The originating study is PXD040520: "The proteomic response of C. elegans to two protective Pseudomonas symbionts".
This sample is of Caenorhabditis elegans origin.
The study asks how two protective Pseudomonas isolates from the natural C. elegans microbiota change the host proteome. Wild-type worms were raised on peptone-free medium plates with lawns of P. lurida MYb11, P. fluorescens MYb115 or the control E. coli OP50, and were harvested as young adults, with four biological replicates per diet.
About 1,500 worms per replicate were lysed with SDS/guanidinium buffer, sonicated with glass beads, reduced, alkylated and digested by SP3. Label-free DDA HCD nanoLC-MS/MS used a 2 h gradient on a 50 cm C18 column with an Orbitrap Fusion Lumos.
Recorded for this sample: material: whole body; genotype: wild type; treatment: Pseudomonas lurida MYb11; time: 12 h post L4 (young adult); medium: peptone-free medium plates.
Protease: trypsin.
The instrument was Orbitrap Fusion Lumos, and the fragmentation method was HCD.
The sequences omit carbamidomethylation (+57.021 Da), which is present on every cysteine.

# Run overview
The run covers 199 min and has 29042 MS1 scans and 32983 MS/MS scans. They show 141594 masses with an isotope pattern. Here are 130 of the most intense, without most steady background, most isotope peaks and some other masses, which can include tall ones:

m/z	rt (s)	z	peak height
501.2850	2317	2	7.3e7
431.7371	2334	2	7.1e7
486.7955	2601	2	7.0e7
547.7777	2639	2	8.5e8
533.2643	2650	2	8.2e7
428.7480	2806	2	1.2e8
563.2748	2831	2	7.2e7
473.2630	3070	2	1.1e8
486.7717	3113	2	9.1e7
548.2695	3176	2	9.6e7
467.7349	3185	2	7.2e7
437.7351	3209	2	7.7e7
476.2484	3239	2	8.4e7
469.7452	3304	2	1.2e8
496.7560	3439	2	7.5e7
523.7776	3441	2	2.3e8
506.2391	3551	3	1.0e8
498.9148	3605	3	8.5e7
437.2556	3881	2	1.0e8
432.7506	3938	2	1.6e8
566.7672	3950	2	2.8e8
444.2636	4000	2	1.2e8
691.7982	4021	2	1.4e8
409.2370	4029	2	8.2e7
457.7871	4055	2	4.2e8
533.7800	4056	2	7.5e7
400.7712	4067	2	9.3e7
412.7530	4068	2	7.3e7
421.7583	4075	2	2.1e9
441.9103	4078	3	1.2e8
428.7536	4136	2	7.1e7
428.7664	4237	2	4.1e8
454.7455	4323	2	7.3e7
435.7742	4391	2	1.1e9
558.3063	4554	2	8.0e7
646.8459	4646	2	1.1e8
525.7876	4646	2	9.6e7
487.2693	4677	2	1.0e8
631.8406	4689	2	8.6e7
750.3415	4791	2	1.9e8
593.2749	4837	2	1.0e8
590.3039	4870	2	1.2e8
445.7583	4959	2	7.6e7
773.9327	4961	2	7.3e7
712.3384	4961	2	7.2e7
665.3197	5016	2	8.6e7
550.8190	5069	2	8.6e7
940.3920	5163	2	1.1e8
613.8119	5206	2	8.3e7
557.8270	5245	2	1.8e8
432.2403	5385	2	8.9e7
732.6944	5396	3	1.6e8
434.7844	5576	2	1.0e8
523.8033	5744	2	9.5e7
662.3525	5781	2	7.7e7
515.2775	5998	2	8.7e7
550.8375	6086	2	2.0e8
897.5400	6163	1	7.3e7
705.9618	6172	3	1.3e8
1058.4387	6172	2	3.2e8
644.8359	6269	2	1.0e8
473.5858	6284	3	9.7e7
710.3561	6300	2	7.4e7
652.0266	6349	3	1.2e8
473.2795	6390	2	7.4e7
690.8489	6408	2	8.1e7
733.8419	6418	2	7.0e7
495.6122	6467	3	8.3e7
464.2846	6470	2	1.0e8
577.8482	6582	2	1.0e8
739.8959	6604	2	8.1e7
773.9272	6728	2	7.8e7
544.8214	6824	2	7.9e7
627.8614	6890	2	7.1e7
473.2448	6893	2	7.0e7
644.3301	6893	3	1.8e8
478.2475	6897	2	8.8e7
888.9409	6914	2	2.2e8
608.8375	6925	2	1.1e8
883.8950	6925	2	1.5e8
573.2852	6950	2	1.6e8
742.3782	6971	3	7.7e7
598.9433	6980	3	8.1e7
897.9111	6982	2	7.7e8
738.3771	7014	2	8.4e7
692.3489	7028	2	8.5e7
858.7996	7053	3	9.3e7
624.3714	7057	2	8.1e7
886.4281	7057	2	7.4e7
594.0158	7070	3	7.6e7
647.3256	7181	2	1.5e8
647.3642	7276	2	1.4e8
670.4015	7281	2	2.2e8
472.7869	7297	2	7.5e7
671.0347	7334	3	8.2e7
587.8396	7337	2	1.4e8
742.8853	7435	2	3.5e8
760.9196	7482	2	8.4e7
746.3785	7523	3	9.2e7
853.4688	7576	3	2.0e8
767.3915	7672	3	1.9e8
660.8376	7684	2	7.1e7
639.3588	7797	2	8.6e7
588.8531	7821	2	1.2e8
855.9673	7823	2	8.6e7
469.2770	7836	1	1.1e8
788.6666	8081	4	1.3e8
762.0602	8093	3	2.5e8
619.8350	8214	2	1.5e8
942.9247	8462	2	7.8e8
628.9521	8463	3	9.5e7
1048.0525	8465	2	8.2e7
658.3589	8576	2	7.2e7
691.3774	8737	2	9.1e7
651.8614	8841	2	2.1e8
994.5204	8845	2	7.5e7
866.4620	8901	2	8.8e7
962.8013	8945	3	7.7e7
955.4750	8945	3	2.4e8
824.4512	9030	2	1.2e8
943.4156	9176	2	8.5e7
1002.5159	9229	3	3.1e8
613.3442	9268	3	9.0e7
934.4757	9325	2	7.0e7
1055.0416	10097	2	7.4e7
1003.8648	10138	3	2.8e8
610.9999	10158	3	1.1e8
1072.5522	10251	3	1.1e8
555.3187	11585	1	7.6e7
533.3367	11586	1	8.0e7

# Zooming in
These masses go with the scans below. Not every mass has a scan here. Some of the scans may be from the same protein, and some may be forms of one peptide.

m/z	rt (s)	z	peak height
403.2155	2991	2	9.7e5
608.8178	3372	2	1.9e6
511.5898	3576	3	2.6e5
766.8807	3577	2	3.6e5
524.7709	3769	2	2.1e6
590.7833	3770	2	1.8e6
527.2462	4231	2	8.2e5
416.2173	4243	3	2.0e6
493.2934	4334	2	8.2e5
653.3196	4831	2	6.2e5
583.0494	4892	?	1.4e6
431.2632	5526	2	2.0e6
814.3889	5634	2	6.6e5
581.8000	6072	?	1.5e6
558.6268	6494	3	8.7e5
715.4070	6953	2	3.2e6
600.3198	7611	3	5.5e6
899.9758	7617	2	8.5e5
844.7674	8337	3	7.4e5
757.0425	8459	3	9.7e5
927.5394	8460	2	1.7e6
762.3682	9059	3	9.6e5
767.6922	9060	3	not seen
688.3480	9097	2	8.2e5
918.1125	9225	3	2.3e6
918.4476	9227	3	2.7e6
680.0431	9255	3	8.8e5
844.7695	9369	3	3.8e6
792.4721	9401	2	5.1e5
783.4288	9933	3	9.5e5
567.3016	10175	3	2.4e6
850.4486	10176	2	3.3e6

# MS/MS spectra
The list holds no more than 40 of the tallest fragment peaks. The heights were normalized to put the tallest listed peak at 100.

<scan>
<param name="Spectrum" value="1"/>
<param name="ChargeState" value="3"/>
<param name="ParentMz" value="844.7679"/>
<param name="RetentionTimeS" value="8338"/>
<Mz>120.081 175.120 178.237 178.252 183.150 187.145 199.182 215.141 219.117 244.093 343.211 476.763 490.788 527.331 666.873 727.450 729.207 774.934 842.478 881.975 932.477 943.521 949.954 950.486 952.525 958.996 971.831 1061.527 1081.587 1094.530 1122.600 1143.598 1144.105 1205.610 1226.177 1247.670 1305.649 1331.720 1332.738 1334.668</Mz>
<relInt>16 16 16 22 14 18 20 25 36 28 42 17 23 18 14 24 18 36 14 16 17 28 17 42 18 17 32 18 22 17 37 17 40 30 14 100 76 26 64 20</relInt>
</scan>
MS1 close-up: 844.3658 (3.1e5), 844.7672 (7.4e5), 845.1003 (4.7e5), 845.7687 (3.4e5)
Candidate: M[+15.9949]VPNRPGIAFVEFDTDSLAIPAR
Assignment confidence: high
Not ruled out: n/a
Source protein: RRM domain-containing protein (rnp-2, Q21322)
What each peak is:
343.21: y3
1144.11: y21^2 13C
219.12: a2
1205.61: y11
943.52: y9
727.45: y7
1334.67: y12
527.33: y5
952.53: b9
1143.60: y21^2
476.76: b9^2
120.08: imm. F
175.12: y1
842.48: y8

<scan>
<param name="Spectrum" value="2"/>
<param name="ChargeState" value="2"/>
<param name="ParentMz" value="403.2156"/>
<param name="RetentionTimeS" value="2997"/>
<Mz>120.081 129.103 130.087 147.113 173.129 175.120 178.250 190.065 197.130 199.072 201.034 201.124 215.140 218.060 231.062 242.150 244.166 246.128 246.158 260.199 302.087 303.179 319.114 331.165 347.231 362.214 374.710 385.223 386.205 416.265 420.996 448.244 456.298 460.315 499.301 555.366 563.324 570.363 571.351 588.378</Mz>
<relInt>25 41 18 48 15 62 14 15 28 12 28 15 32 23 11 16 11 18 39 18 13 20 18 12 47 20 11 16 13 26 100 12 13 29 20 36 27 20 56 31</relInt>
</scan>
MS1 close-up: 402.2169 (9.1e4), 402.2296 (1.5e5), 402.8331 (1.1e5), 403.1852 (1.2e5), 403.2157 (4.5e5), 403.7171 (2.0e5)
Candidate: GCQLSLK
Assignment confidence: very high
Not ruled out: n/a
Source protein: Kynureninase (kynu-1, Q18026)
What each peak is:
571.35: y5-NH3
147.11: y1
347.23: y3
129.10: y1-H2O
588.38: y5
460.32: y4
218.06: b2
570.36: y5-H2O
260.20: y2
130.09: y1-NH3
190.07: a2
374.71: y6^2

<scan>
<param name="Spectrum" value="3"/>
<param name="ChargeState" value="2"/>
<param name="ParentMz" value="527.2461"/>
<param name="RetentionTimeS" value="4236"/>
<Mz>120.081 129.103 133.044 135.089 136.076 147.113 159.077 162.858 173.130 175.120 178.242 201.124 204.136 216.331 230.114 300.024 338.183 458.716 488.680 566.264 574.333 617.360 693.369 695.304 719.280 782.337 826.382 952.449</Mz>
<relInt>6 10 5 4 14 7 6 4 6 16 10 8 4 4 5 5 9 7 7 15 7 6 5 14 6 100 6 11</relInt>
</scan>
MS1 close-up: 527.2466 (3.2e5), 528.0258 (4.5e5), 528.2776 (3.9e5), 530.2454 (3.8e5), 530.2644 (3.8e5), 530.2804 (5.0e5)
Candidate: TGISEEFDR
Assignment confidence: very high
Not ruled out: n/a
Source protein: Tyrosine-protein phosphatase non-receptor type ptp-2 (ptp-2, G5EC24)
What each peak is:
782.34: y6
175.12: y1
566.26: y4
695.30: y5
952.45: y8
201.12: internal-IS
159.08: b2
120.08: imm. F
173.13: internal-IS-CO

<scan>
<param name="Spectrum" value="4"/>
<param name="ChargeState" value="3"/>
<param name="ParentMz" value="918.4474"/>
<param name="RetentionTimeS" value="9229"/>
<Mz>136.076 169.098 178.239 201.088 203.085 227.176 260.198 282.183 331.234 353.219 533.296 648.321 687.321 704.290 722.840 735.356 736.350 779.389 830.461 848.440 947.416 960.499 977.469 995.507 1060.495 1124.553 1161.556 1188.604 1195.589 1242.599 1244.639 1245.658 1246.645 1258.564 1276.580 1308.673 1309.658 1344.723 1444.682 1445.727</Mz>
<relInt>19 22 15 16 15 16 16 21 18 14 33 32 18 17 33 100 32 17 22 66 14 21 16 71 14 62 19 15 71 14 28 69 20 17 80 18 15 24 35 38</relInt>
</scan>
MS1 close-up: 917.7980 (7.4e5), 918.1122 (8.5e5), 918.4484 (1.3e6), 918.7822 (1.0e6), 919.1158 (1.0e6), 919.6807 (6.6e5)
Candidate: MADESGIKDLTDPALAEFLSDSDALK picked at isotope +1
Assignment confidence: very high
Not ruled out: n/a
Source protein: Kynureninase (kynu-1, Q18026)
What each peak is:
735.36: y7
1276.58: b12
1195.59: y11
995.51: y9
848.44: y8
1124.55: y10
1444.68: b14
722.84: b14^2
533.30: y5
648.32: y6
169.10: internal-PA
282.18: internal-PAL
1161.56: b11
1308.67: y12
687.32: b13^2
331.23: y3
779.39: b15^2
704.29: b7
1258.56: b12-H2O
201.09: internal-AE
260.20: y2
203.09: b2
1060.50: b10
353.22: internal-PALA
947.42: b9

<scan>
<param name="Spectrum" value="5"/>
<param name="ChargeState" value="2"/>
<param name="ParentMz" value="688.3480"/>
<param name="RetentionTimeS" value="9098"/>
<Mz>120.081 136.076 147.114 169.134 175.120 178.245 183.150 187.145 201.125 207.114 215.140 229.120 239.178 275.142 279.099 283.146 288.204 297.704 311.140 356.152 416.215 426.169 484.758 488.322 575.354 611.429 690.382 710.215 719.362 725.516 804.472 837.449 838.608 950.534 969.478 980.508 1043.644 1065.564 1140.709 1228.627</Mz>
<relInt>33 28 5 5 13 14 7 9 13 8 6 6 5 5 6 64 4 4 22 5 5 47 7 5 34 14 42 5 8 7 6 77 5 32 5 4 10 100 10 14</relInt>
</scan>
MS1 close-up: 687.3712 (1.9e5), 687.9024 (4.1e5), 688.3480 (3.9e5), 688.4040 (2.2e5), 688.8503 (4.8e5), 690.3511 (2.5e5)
Candidate: FYDLFDSSLLR
Assignment confidence: very high
Not ruled out: n/a
Source protein: Probable exosome complex exonuclease RRP44 (dis-3, Q17632)
What each peak is:
1065.56: y9
837.45: y7
283.15: a2
426.17: b3
690.38: y6
575.35: y5
120.08: imm. F
950.53: y8
136.08: imm. Y
311.14: b2
1228.63: y10
175.12: y1
201.13: internal-SL
279.10: internal-YD
229.12: internal-DL
488.32: y4
288.20: y2

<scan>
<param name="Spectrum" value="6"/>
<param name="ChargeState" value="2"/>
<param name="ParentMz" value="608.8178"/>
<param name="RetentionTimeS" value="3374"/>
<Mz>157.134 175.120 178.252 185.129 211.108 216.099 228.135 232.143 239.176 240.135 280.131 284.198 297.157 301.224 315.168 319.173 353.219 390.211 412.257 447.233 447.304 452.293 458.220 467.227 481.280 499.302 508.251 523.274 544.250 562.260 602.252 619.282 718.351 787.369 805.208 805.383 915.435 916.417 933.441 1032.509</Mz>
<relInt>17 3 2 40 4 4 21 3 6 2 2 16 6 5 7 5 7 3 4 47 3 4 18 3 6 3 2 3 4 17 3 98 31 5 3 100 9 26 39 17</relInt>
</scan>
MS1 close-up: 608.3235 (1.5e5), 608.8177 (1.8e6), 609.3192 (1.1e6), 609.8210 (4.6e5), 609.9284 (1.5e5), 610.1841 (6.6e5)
Candidate: ALVQSVGN[+0.9840]GASGR
Assignment confidence: very high
Not ruled out: n/a
Source protein: Histone H1.2 (hil-2, P15796)
What each peak is:
805.38: y9
619.28: y7
447.23: y5
185.13: b2
933.44: y10
718.35: y8
916.42: y10-NH3
228.14: internal-VQ
458.22: y10-H2O^2
157.13: a2
562.26: y6
1032.51: y11
284.20: b3
915.44: y10-H2O
315.17: internal-VQS
481.28: b5-H2O
297.16: internal-VQS-H2O
319.17: y3
787.37: y9-H2O
216.10: internal-QS
412.26: b4
544.25: y6-H2O
467.23: y10^2
232.14: y2
602.25: y7-NH3
390.21: y4
175.12: y1

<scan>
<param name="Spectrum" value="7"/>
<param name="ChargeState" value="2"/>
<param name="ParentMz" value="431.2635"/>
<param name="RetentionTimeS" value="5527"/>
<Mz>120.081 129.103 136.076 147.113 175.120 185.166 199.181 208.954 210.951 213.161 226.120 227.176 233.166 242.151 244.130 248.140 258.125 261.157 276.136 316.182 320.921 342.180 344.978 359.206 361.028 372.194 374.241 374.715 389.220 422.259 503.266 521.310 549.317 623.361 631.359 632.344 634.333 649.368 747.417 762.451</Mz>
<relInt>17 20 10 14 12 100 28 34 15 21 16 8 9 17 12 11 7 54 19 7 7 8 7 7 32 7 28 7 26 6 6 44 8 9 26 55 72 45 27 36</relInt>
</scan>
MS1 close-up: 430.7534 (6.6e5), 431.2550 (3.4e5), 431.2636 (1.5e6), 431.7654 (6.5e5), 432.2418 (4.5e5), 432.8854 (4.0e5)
Candidate: VLQFLNK
Assignment confidence: very high
Not ruled out: n/a
Source protein: Kynureninase (kynu-1, Q18026)
What each peak is:
185.17: a2
632.34: y5-NH3
261.16: y2
649.37: y5
521.31: y4
762.45: y6
374.24: y3
389.22: internal-LQF
213.16: b2
129.10: y1-H2O
276.14: internal-QF
120.08: imm. F
242.15: internal-LQ
147.11: y1
244.13: y2-NH3
248.14: internal-QF-CO
422.26: parent-H2O^2
503.27: internal-QFLN

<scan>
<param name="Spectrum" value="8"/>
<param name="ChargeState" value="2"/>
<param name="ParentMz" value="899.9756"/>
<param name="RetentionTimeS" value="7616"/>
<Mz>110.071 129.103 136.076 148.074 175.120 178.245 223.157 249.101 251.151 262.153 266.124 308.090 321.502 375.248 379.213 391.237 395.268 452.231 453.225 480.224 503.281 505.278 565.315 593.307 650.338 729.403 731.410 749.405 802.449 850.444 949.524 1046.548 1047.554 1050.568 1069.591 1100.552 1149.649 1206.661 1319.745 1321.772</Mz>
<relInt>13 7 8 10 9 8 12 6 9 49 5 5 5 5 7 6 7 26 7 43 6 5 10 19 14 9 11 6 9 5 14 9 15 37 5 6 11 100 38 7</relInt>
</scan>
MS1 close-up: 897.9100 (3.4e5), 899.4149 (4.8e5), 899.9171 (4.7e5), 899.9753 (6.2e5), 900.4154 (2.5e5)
Candidate: VDQHIGVTFAGLIADSR
Assignment confidence: very high
Not ruled out: n/a
Source protein: Proteasome subunit alpha type-5 (pas-5, Q95008)
What each peak is:
1206.66: y12
262.15: y2
480.22: b4
1319.75: y13
1050.57: y10
452.23: a4
593.31: b5
949.52: y9
650.34: b6
110.07: imm. H
223.16: internal-HI-CO
1149.65: y11
731.41: y7
565.32: a5
175.12: y1
802.45: y8
251.15: internal-HI
379.21: internal-QHI
749.41: b7
850.44: b8

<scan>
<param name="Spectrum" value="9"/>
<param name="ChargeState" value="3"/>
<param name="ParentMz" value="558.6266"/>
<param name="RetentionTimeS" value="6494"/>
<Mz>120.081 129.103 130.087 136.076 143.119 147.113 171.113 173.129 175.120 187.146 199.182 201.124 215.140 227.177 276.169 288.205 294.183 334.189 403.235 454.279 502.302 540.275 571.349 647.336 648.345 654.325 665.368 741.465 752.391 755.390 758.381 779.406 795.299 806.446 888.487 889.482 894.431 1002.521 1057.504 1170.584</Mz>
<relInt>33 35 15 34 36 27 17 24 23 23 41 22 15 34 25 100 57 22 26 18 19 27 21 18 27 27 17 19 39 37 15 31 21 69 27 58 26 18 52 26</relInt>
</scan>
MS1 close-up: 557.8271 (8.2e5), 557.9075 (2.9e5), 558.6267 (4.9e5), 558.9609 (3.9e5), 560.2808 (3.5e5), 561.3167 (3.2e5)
Candidate: VAPVHLYN[+0.9840]NYVDIR
Assignment confidence: high
Not ruled out: n/a
Source protein: Kynureninase (kynu-1, Q18026)
What each peak is:
288.21: y2
1057.50: y8
752.39: y12^2
143.12: a2
136.08: imm. Y
779.41: y6
654.33: y10^2
648.35: y5-NH3
894.43: y7
403.24: y3
1170.58: y9
175.12: y1
334.19: internal-PVH
502.30: y4
171.11: b2
665.37: y5

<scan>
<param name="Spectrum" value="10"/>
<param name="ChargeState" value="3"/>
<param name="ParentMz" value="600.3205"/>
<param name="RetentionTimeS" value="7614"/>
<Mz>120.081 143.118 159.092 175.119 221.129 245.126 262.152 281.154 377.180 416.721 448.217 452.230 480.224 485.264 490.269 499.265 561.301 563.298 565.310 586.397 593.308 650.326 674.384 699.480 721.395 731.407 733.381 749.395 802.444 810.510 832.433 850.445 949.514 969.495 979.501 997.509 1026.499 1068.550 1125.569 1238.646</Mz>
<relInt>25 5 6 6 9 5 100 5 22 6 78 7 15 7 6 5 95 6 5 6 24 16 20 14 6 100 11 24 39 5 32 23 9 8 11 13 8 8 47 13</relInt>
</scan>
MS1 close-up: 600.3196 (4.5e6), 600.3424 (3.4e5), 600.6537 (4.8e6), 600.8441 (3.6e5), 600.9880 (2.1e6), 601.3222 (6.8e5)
Same neutral mass as scan 8, at another charge and at about the same time. Recurring here: that scan's b6, b7, b8, y1, y2, y7, y8 and y9.
Candidate: VDQHIGVTFAGLIADSR
Assignment confidence: very high
Not ruled out: n/a
Source protein: Proteasome subunit alpha type-5 (pas-5, Q95008)
What each peak is:
731.41: y7
262.15: y2
561.30: y5
448.22: y4
1125.57: b11
802.44: y8
832.43: b8-H2O
120.08: imm. F
593.31: b5
749.40: b7
850.45: b8
377.18: y3
674.38: y6
650.33: b6
480.22: b4
1238.65: b12
997.51: b9
979.50: b9-H2O
949.51: y9
1068.55: b10
452.23: a4
416.72: b8-H2O^2
175.12: y1
565.31: a5
499.27: b9^2
245.13: y2-NH3
281.15: y5^2

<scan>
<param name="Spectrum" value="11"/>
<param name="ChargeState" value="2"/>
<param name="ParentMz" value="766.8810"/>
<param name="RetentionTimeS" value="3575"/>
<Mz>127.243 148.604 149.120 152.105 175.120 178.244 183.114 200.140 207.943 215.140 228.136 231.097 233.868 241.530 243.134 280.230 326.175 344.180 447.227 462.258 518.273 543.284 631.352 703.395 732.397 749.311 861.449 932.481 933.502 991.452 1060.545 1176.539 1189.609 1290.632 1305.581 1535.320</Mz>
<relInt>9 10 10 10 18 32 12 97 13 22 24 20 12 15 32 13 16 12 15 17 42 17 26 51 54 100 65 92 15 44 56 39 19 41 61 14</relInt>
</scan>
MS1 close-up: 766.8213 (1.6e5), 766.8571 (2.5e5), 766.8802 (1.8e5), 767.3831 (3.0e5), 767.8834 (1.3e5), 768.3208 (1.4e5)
Candidate: IETEQAETLSQQR
Assignment confidence: very high
Not ruled out: n/a
Source protein: Probable exosome complex exonuclease RRP44 (dis-3, Q17632)
What each peak is:
932.48: y8
861.45: y7
1060.55: y9
732.40: y6
518.27: y4
1290.63: y11
243.13: b2
631.35: y5
215.14: a2
231.10: internal-ET
175.12: y1
326.18: b3-H2O
344.18: b3

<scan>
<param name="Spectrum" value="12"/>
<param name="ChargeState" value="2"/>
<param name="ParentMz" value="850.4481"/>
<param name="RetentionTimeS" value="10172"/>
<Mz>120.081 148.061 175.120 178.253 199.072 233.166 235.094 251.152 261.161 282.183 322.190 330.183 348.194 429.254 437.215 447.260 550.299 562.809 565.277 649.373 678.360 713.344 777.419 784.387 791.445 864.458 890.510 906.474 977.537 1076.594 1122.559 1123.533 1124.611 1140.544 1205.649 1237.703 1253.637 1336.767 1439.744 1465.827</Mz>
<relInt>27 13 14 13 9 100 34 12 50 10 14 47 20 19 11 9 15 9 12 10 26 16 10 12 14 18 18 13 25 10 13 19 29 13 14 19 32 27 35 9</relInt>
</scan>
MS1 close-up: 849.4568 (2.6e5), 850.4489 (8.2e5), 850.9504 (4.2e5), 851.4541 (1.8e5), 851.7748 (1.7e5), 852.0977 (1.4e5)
Candidate: FISVLQEVAHIVESE
Assignment confidence: very high
Not ruled out: n/a
Source protein: Kynureninase (kynu-1, Q18026)
What each peak is:
233.17: a2
261.16: b2
330.18: b3-H2O
1439.74: y13
235.09: y2
1253.64: y11
1124.61: b10
120.08: imm. F
1336.77: b12
348.19: b3
1123.53: y10-NH3
1237.70: b11
429.25: b4-H2O
713.34: y6
322.19: internal-AHI
1122.56: y10-H2O
148.06: y1
1140.54: y10
784.39: y7
251.15: internal-HI
437.22: internal-EVAH
562.81: b10^2
447.26: b4
1465.83: b13

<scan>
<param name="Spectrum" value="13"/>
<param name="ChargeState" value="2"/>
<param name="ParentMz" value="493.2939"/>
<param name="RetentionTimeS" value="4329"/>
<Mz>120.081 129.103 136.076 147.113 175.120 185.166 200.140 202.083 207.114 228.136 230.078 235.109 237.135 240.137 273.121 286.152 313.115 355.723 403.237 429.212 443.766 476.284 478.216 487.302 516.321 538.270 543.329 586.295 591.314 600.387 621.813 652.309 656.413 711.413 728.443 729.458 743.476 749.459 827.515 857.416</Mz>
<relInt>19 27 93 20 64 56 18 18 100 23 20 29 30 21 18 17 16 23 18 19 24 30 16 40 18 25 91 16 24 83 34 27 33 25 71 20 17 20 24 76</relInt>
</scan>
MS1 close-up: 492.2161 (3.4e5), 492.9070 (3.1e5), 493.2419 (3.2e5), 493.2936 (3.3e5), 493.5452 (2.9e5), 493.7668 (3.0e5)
Candidate: ASVQLNVVR
Assignment confidence: very high
Not ruled out: n/a
Source protein: Probable exosome complex exonuclease RRP44 (dis-3, Q17632)
What each peak is:
600.39: y5
728.44: y6
175.12: y1
487.30: y4
711.41: y6-NH3
827.52: y7
240.14: b3-H2O

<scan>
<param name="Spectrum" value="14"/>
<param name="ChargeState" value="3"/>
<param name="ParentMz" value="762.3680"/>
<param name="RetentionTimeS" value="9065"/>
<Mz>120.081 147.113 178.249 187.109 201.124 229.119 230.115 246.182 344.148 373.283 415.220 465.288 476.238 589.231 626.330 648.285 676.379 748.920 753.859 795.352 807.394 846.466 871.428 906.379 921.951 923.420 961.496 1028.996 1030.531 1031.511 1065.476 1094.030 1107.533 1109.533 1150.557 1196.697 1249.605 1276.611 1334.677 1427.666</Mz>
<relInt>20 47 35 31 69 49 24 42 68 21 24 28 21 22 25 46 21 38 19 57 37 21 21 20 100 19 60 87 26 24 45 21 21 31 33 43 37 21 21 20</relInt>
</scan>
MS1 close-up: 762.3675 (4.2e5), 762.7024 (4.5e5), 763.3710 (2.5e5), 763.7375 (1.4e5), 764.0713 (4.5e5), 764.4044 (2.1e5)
Candidate: unknown

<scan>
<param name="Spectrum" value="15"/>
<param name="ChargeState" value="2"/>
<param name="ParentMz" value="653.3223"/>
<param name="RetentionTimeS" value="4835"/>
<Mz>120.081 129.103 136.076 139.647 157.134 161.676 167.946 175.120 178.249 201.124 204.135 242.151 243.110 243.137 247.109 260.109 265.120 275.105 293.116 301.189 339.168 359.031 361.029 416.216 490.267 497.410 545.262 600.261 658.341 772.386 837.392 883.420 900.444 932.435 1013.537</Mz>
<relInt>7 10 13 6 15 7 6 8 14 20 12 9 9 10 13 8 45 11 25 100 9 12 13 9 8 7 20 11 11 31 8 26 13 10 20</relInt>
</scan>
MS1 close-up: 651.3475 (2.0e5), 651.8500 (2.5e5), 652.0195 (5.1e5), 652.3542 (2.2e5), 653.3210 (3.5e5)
Candidate: EYIQNLEDPGK
Assignment confidence: very high
Not ruled out: n/a
Source protein: Probable exosome complex exonuclease RRP44 (dis-3, Q17632)
What each peak is:
301.19: y3
265.12: a2
772.39: y7
883.42: y8-NH3
293.12: b2
1013.54: y9
545.26: y5
900.44: y8
136.08: imm. Y
204.14: y2
275.11: b2-H2O
658.34: y6
129.10: y1-H2O
243.14: internal-LE
242.15: internal-IQ
243.11: internal-QN
416.22: y4

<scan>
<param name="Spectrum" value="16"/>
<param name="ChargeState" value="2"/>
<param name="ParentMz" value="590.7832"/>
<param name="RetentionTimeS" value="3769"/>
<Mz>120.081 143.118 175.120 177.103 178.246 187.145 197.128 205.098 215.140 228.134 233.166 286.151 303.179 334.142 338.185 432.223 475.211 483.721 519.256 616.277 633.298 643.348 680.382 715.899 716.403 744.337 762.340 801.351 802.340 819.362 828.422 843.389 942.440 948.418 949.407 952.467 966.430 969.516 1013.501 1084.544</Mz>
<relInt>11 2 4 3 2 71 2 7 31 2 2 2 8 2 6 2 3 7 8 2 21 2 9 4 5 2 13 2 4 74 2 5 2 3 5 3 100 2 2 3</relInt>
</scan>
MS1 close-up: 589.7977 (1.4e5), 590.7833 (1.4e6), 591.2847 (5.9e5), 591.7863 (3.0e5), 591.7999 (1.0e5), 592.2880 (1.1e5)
Candidate: TLFGENSEQR
Assignment confidence: very high
Not ruled out: n/a
Source protein: Kynureninase (kynu-1, Q18026)
What each peak is:
966.43: y8
819.36: y7
187.15: a2
215.14: b2
633.30: y5
762.34: y6
120.08: imm. F
303.18: y2
519.26: y4
483.72: y8^2
205.10: internal-FG
949.41: y8-NH3
175.12: y1
802.34: y7-NH3
177.10: internal-FG-CO
475.21: y8-NH3^2
948.42: y8-H2O
432.22: y3
334.14: internal-FGE
286.15: y2-NH3
616.28: y5-NH3
197.13: b2-H2O
801.35: y7-H2O
744.34: y6-H2O

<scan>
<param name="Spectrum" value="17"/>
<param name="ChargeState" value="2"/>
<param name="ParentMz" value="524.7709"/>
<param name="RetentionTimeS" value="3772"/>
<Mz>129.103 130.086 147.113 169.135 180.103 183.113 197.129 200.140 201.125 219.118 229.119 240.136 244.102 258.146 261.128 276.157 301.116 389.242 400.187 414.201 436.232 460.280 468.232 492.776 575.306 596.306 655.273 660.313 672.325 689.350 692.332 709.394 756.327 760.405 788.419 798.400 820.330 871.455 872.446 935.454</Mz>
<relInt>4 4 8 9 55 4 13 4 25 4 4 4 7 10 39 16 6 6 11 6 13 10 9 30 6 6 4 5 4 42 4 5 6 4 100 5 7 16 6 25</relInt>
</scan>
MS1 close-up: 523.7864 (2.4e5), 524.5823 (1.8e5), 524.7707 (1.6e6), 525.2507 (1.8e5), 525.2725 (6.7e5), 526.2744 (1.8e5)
Candidate: LM[+15.9949]VNDAIEK
Assignment confidence: very high
Not ruled out: n/a
Source protein: Proteasome subunit alpha type-5 (pas-5, Q95008)
What each peak is:
788.42: y7
689.35: y6
261.13: b2
492.78: parent-CH4SO^2
935.45: y8
276.16: y2
871.46: y8-CH4SO
197.13: b2-CH4SO
436.23: y8-CH4SO^2
400.19: internal-VNDA
258.15: y2-H2O
460.28: y4
468.23: y8^2
147.11: y1
575.31: y5
596.31: b6-CH4SO
301.12: internal-NDA
389.24: y3
414.20: internal-NDAI
709.39: b7-CH4SO
129.10: y1-H2O
672.33: y6-NH3
130.09: y1-NH3

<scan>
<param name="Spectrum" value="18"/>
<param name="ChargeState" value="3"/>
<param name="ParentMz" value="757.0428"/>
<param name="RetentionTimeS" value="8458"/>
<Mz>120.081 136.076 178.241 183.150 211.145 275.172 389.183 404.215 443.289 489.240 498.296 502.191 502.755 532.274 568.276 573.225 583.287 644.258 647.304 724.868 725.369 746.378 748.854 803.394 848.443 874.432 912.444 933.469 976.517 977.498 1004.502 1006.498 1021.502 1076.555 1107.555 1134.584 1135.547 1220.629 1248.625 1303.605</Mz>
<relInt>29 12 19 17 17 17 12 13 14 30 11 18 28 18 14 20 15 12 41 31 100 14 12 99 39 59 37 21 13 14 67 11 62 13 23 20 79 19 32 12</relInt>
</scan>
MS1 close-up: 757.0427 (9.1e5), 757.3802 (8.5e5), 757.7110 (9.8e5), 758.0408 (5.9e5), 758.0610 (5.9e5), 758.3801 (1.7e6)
Candidate: ASMSRPFGVAMLFAGVDQEGAK
Assignment confidence: very high
Not ruled out: n/a
Source protein: Proteasome subunit alpha type-5 (pas-5, Q95008)
What each peak is:
803.39: y8
1135.55: b11
1004.50: b10
1021.50: y10
874.43: y9
647.30: y6
1248.63: b12
724.87: b14-H2O^2
120.08: imm. F
502.76: b10^2
1107.56: a11
933.47: b9
1134.58: y11
1220.63: a12
532.27: y5
275.17: y3
568.28: b11^2
746.38: y7
404.22: y4

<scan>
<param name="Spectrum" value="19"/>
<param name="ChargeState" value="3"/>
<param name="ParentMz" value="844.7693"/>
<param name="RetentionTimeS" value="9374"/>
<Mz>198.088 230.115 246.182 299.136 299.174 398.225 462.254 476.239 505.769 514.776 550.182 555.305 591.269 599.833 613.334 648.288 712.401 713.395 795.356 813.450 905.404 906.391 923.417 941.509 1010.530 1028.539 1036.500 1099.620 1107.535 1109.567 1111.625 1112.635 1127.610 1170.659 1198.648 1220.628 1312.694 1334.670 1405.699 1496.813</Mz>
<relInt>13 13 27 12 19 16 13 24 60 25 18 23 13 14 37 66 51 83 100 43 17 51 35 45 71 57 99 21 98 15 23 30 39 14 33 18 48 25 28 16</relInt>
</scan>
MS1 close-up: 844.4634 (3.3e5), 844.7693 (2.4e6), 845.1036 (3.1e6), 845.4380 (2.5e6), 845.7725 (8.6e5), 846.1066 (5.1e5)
Candidate: IRVEDVTQSVANLALQFGDDDVK
Assignment confidence: very high
Not ruled out: n/a
Source protein: Proteasome subunit alpha type-5 (pas-5, Q95008)
What each peak is:
795.36: y7
1036.50: y9
1107.54: y10
713.40: b13^2
1010.53: b9-H2O
648.29: y6
505.77: b9-H2O^2
1028.54: b9
712.40: b6
906.39: y8-NH3
1312.69: b12
941.51: b8
813.45: b7
1127.61: b10
613.33: b5
923.42: y8
1198.65: b11
1405.70: y13
246.18: y2
1334.67: y12
514.78: b9^2
476.24: y4
555.31: b10-H2O^2
1099.62: a10
299.17: internal-ANL
1220.63: y11
905.40: y8-H2O
1496.81: b14
398.23: b7-H2O^2
599.83: b11^2
1170.66: a11
591.27: y5
230.12: internal-TQ
462.25: b8-H2O^2

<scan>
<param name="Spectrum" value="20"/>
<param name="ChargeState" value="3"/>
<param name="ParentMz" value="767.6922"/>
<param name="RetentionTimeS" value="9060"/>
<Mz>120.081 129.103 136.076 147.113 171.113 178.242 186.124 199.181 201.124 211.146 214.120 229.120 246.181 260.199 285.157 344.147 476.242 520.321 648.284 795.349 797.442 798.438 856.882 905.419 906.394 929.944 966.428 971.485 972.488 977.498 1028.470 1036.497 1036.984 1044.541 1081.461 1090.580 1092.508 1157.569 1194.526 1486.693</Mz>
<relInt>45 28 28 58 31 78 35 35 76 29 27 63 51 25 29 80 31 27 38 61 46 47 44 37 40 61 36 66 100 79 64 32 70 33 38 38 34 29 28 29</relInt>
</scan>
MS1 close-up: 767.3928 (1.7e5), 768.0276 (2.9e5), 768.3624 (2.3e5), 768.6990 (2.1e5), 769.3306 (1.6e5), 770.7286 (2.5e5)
Candidate: unknown

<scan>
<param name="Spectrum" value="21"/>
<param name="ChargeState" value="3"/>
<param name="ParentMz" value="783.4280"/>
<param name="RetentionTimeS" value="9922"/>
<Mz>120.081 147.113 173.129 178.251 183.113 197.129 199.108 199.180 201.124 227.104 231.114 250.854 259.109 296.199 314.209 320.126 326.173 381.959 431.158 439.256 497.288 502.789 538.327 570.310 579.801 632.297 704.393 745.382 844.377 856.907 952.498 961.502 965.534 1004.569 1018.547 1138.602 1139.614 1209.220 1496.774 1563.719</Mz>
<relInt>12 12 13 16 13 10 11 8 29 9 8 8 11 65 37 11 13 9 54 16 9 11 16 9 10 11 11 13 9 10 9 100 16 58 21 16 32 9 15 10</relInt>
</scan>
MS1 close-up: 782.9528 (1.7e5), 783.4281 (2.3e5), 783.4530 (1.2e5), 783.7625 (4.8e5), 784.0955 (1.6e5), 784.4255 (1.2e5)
Candidate: unassigned

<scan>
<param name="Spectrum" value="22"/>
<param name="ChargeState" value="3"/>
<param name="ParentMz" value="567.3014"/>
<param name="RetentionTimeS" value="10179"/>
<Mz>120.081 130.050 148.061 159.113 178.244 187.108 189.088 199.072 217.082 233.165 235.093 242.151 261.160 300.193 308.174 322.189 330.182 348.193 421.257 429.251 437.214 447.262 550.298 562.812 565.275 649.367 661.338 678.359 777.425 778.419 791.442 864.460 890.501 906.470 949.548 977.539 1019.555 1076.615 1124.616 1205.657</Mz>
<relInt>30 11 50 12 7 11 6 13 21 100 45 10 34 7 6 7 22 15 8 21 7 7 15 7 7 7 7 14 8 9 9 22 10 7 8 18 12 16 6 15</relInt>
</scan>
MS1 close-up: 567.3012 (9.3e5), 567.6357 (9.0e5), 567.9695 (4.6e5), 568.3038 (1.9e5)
The same neutral mass as scan 12, at another charge and at about the same time. The peaks in common include that scan's b2, b3, b4, b10, b10^2, y1 and y2.
Candidate: FISVLQEVAHIVESE
Assignment confidence: high
Not ruled out: n/a
Source protein: Kynureninase (kynu-1, Q18026)
What each peak is:
233.17: a2
148.06: y1
235.09: y2
261.16: b2
120.08: imm. F
330.18: b3-H2O
217.08: y2-H2O
429.25: b4-H2O
348.19: b3
159.11: internal-SV-CO
187.11: internal-SV
130.05: y1-H2O
242.15: internal-LQ
421.26: internal-VAHI
322.19: internal-AHI
437.21: internal-EVAH
300.19: internal-ISV
562.81: b10^2
447.26: b4
1124.62: b10
308.17: internal-VAH

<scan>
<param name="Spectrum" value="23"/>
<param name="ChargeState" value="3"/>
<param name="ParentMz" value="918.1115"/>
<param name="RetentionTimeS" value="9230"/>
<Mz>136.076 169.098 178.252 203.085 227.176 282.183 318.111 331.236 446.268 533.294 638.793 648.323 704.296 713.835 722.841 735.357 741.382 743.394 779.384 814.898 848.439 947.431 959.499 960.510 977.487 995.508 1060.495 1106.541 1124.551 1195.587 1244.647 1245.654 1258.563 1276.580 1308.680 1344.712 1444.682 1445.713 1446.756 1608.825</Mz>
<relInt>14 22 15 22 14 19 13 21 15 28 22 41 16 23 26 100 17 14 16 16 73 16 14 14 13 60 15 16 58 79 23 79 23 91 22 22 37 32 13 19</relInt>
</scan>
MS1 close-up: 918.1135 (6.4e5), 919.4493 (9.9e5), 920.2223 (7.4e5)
Candidate: MADESGIKDLTDPALAEFLSDSDALK
Assignment confidence: very high
Not ruled out: n/a
Source protein: Kynureninase (kynu-1, Q18026)
What each peak is:
735.36: y7
1276.58: b12
1195.59: y11
848.44: y8
995.51: y9
1124.55: y10
648.32: y6
1444.68: b14
533.29: y5
722.84: b14^2
1258.56: b12-H2O
713.84: b14-H2O^2
1308.68: y12
638.79: b12^2
169.10: internal-PA
203.09: b2
331.24: y3
282.18: internal-PAL
814.90: b16^2
704.30: b7
779.38: b15^2
1106.54: y10-H2O
947.43: b9
1060.50: b10
446.27: y4
318.11: b3
977.49: y9-H2O

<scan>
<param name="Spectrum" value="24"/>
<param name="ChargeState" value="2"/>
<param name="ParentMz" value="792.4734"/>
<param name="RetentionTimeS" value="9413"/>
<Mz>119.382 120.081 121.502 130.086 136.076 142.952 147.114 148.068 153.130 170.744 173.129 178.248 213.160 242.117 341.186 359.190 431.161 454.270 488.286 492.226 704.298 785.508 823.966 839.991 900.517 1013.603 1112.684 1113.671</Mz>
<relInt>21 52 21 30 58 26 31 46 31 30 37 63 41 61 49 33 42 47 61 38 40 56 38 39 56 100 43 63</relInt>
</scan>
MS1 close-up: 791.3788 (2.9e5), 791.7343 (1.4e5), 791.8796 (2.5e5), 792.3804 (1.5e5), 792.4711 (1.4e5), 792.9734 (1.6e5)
Candidate: TGTVLVLDALLNQVK
Assignment confidence: high
Not ruled out: n/a
Source protein: Tyrosine-protein phosphatase non-receptor type ptp-2 (ptp-2, G5EC24)
What each peak is:
1013.60: y9
488.29: y4
242.12: b3-H2O
900.52: y8
341.19: b4-H2O
454.27: b5-H2O
1112.68: y10
213.16: internal-VL
359.19: b4
147.11: y1
130.09: y1-NH3

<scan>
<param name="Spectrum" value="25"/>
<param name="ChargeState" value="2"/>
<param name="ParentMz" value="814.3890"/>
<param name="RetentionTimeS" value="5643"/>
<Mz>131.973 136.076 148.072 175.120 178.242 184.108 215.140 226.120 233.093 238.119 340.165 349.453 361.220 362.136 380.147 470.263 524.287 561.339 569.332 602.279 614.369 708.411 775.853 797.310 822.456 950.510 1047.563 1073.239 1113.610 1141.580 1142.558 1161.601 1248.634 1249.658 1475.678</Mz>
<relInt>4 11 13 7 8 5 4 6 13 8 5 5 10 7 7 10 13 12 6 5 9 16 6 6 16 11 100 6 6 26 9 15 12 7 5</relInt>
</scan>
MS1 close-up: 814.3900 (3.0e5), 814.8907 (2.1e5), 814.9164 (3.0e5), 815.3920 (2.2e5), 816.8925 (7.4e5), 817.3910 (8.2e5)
Candidate: YSESNPQNFSISVR
Assignment confidence: very high
Not ruled out: n/a
Source protein: Tyrosine-protein phosphatase non-receptor type ptp-2 (ptp-2, G5EC24)
What each peak is:
1047.56: y9
708.41: y6
822.46: y7
1161.60: y10
524.29: y9^2
233.09: b2-H2O
561.34: y5
1248.63: y11
136.08: imm. Y
950.51: y8
361.22: y3
362.14: b3-H2O
380.15: b3
175.12: y1
226.12: internal-PQ
340.17: internal-NPQ

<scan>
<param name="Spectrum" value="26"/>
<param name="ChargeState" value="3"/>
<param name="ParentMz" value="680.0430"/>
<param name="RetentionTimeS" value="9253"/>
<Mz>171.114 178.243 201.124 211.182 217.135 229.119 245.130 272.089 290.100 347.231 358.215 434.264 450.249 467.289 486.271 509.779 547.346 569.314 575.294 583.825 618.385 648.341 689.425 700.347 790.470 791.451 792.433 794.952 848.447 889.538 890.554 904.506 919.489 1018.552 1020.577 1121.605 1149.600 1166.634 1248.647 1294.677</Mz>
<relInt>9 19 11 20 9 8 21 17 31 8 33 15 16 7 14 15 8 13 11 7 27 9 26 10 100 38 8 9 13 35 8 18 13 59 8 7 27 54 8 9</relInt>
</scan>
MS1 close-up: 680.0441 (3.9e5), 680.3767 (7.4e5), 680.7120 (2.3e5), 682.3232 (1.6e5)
Candidate: VAAAHPPFINMVTAAISSLK
Assignment confidence: very high
Not ruled out: n/a
Source protein: Histone H1.2 (hil-2, P15796)
What each peak is:
790.47: y8
1018.55: b10
889.54: y9
358.22: internal-PFI
618.39: y6
1149.60: b11
689.43: y7
245.13: internal-PF
904.51: b9
450.25: b5
509.78: b10^2
434.26: y4
569.31: internal-PPFIN
201.12: internal-VT
575.29: b11^2
700.35: internal-PPFINM
217.14: internal-PF-CO
794.95: y15^2
171.11: b2
1020.58: y10
347.23: y3
547.35: y5
1248.65: b12
1121.61: a11

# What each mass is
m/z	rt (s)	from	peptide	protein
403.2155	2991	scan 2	GCQLSLK	kynu-1
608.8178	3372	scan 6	ALVQSVGN[+0.9840]GASGR	hil-2
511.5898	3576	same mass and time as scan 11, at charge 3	IETEQAETLSQQR	dis-3
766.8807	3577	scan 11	IETEQAETLSQQR	dis-3
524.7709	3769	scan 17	LM[+15.9949]VNDAIEK	pas-5
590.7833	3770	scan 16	TLFGENSEQR	kynu-1
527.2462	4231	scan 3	TGISEEFDR	ptp-2
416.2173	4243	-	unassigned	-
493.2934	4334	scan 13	ASVQLNVVR	dis-3
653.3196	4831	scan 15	EYIQNLEDPGK	dis-3
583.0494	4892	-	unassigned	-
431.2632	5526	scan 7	VLQFLNK	kynu-1
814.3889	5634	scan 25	YSESNPQNFSISVR	ptp-2
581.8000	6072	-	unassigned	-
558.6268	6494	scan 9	VAPVHLYN[+0.9840]NYVDIR	kynu-1
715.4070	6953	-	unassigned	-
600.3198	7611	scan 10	VDQHIGVTFAGLIADSR	pas-5
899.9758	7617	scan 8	VDQHIGVTFAGLIADSR	pas-5
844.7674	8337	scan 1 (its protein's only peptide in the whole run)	M[+15.9949]VPNRPGIAFVEFDTDSLAIPAR	rnp-2 (rests on one peptide)
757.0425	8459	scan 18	ASMSRPFGVAMLFAGVDQEGAK	pas-5
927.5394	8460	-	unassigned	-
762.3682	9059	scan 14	unassigned	-
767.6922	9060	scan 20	unassigned	-
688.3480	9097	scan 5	FYDLFDSSLLR	dis-3
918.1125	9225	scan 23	MADESGIKDLTDPALAEFLSDSDALK	kynu-1
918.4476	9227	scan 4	MADESGIKDLTDPALAEFLSDSDALK picked at isotope +1	kynu-1
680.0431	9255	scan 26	VAAAHPPFINMVTAAISSLK	hil-2
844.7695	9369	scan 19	IRVEDVTQSVANLALQFGDDDVK	pas-5
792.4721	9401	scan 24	TGTVLVLDALLNQVK	ptp-2
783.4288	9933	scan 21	unassigned	-
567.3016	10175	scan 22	FISVLQEVAHIVESE	kynu-1
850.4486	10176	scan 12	FISVLQEVAHIVESE	kynu-1

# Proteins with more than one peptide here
- Scans 2, 4, 7, 9, 12, 16, 22 and 23: 6 peptides of Kynureninase (kynu-1, Q18026). These scans cover residues 21-53, 387-396, 414-420, 449-462 and 464-478 of its 478 residues.
- Scans 3, 24 and 25: 3 peptides of Tyrosine-protein phosphatase non-receptor type ptp-2 (ptp-2, G5EC24). These scans cover residues 37-50, 262-270 and 525-539 of its 668 residues.
- Scans 5, 11, 13 and 15: 4 peptides of Probable exosome complex exonuclease RRP44 (dis-3, Q17632). These scans cover residues 85-95, 201-211, 394-406 and 844-852 of its 961 residues.
- Scans 6 and 26: 2 peptides of Histone H1.2 (hil-2, P15796). These scans cover residues 34-53 and 96-108 of its 191 residues.
- Scans 8, 10, 17, 18 and 19: 4 peptides of Proteasome subunit alpha type-5 (pas-5, Q95008). These scans cover residues 58-66, 70-86 and 107-151 of its 248 residues.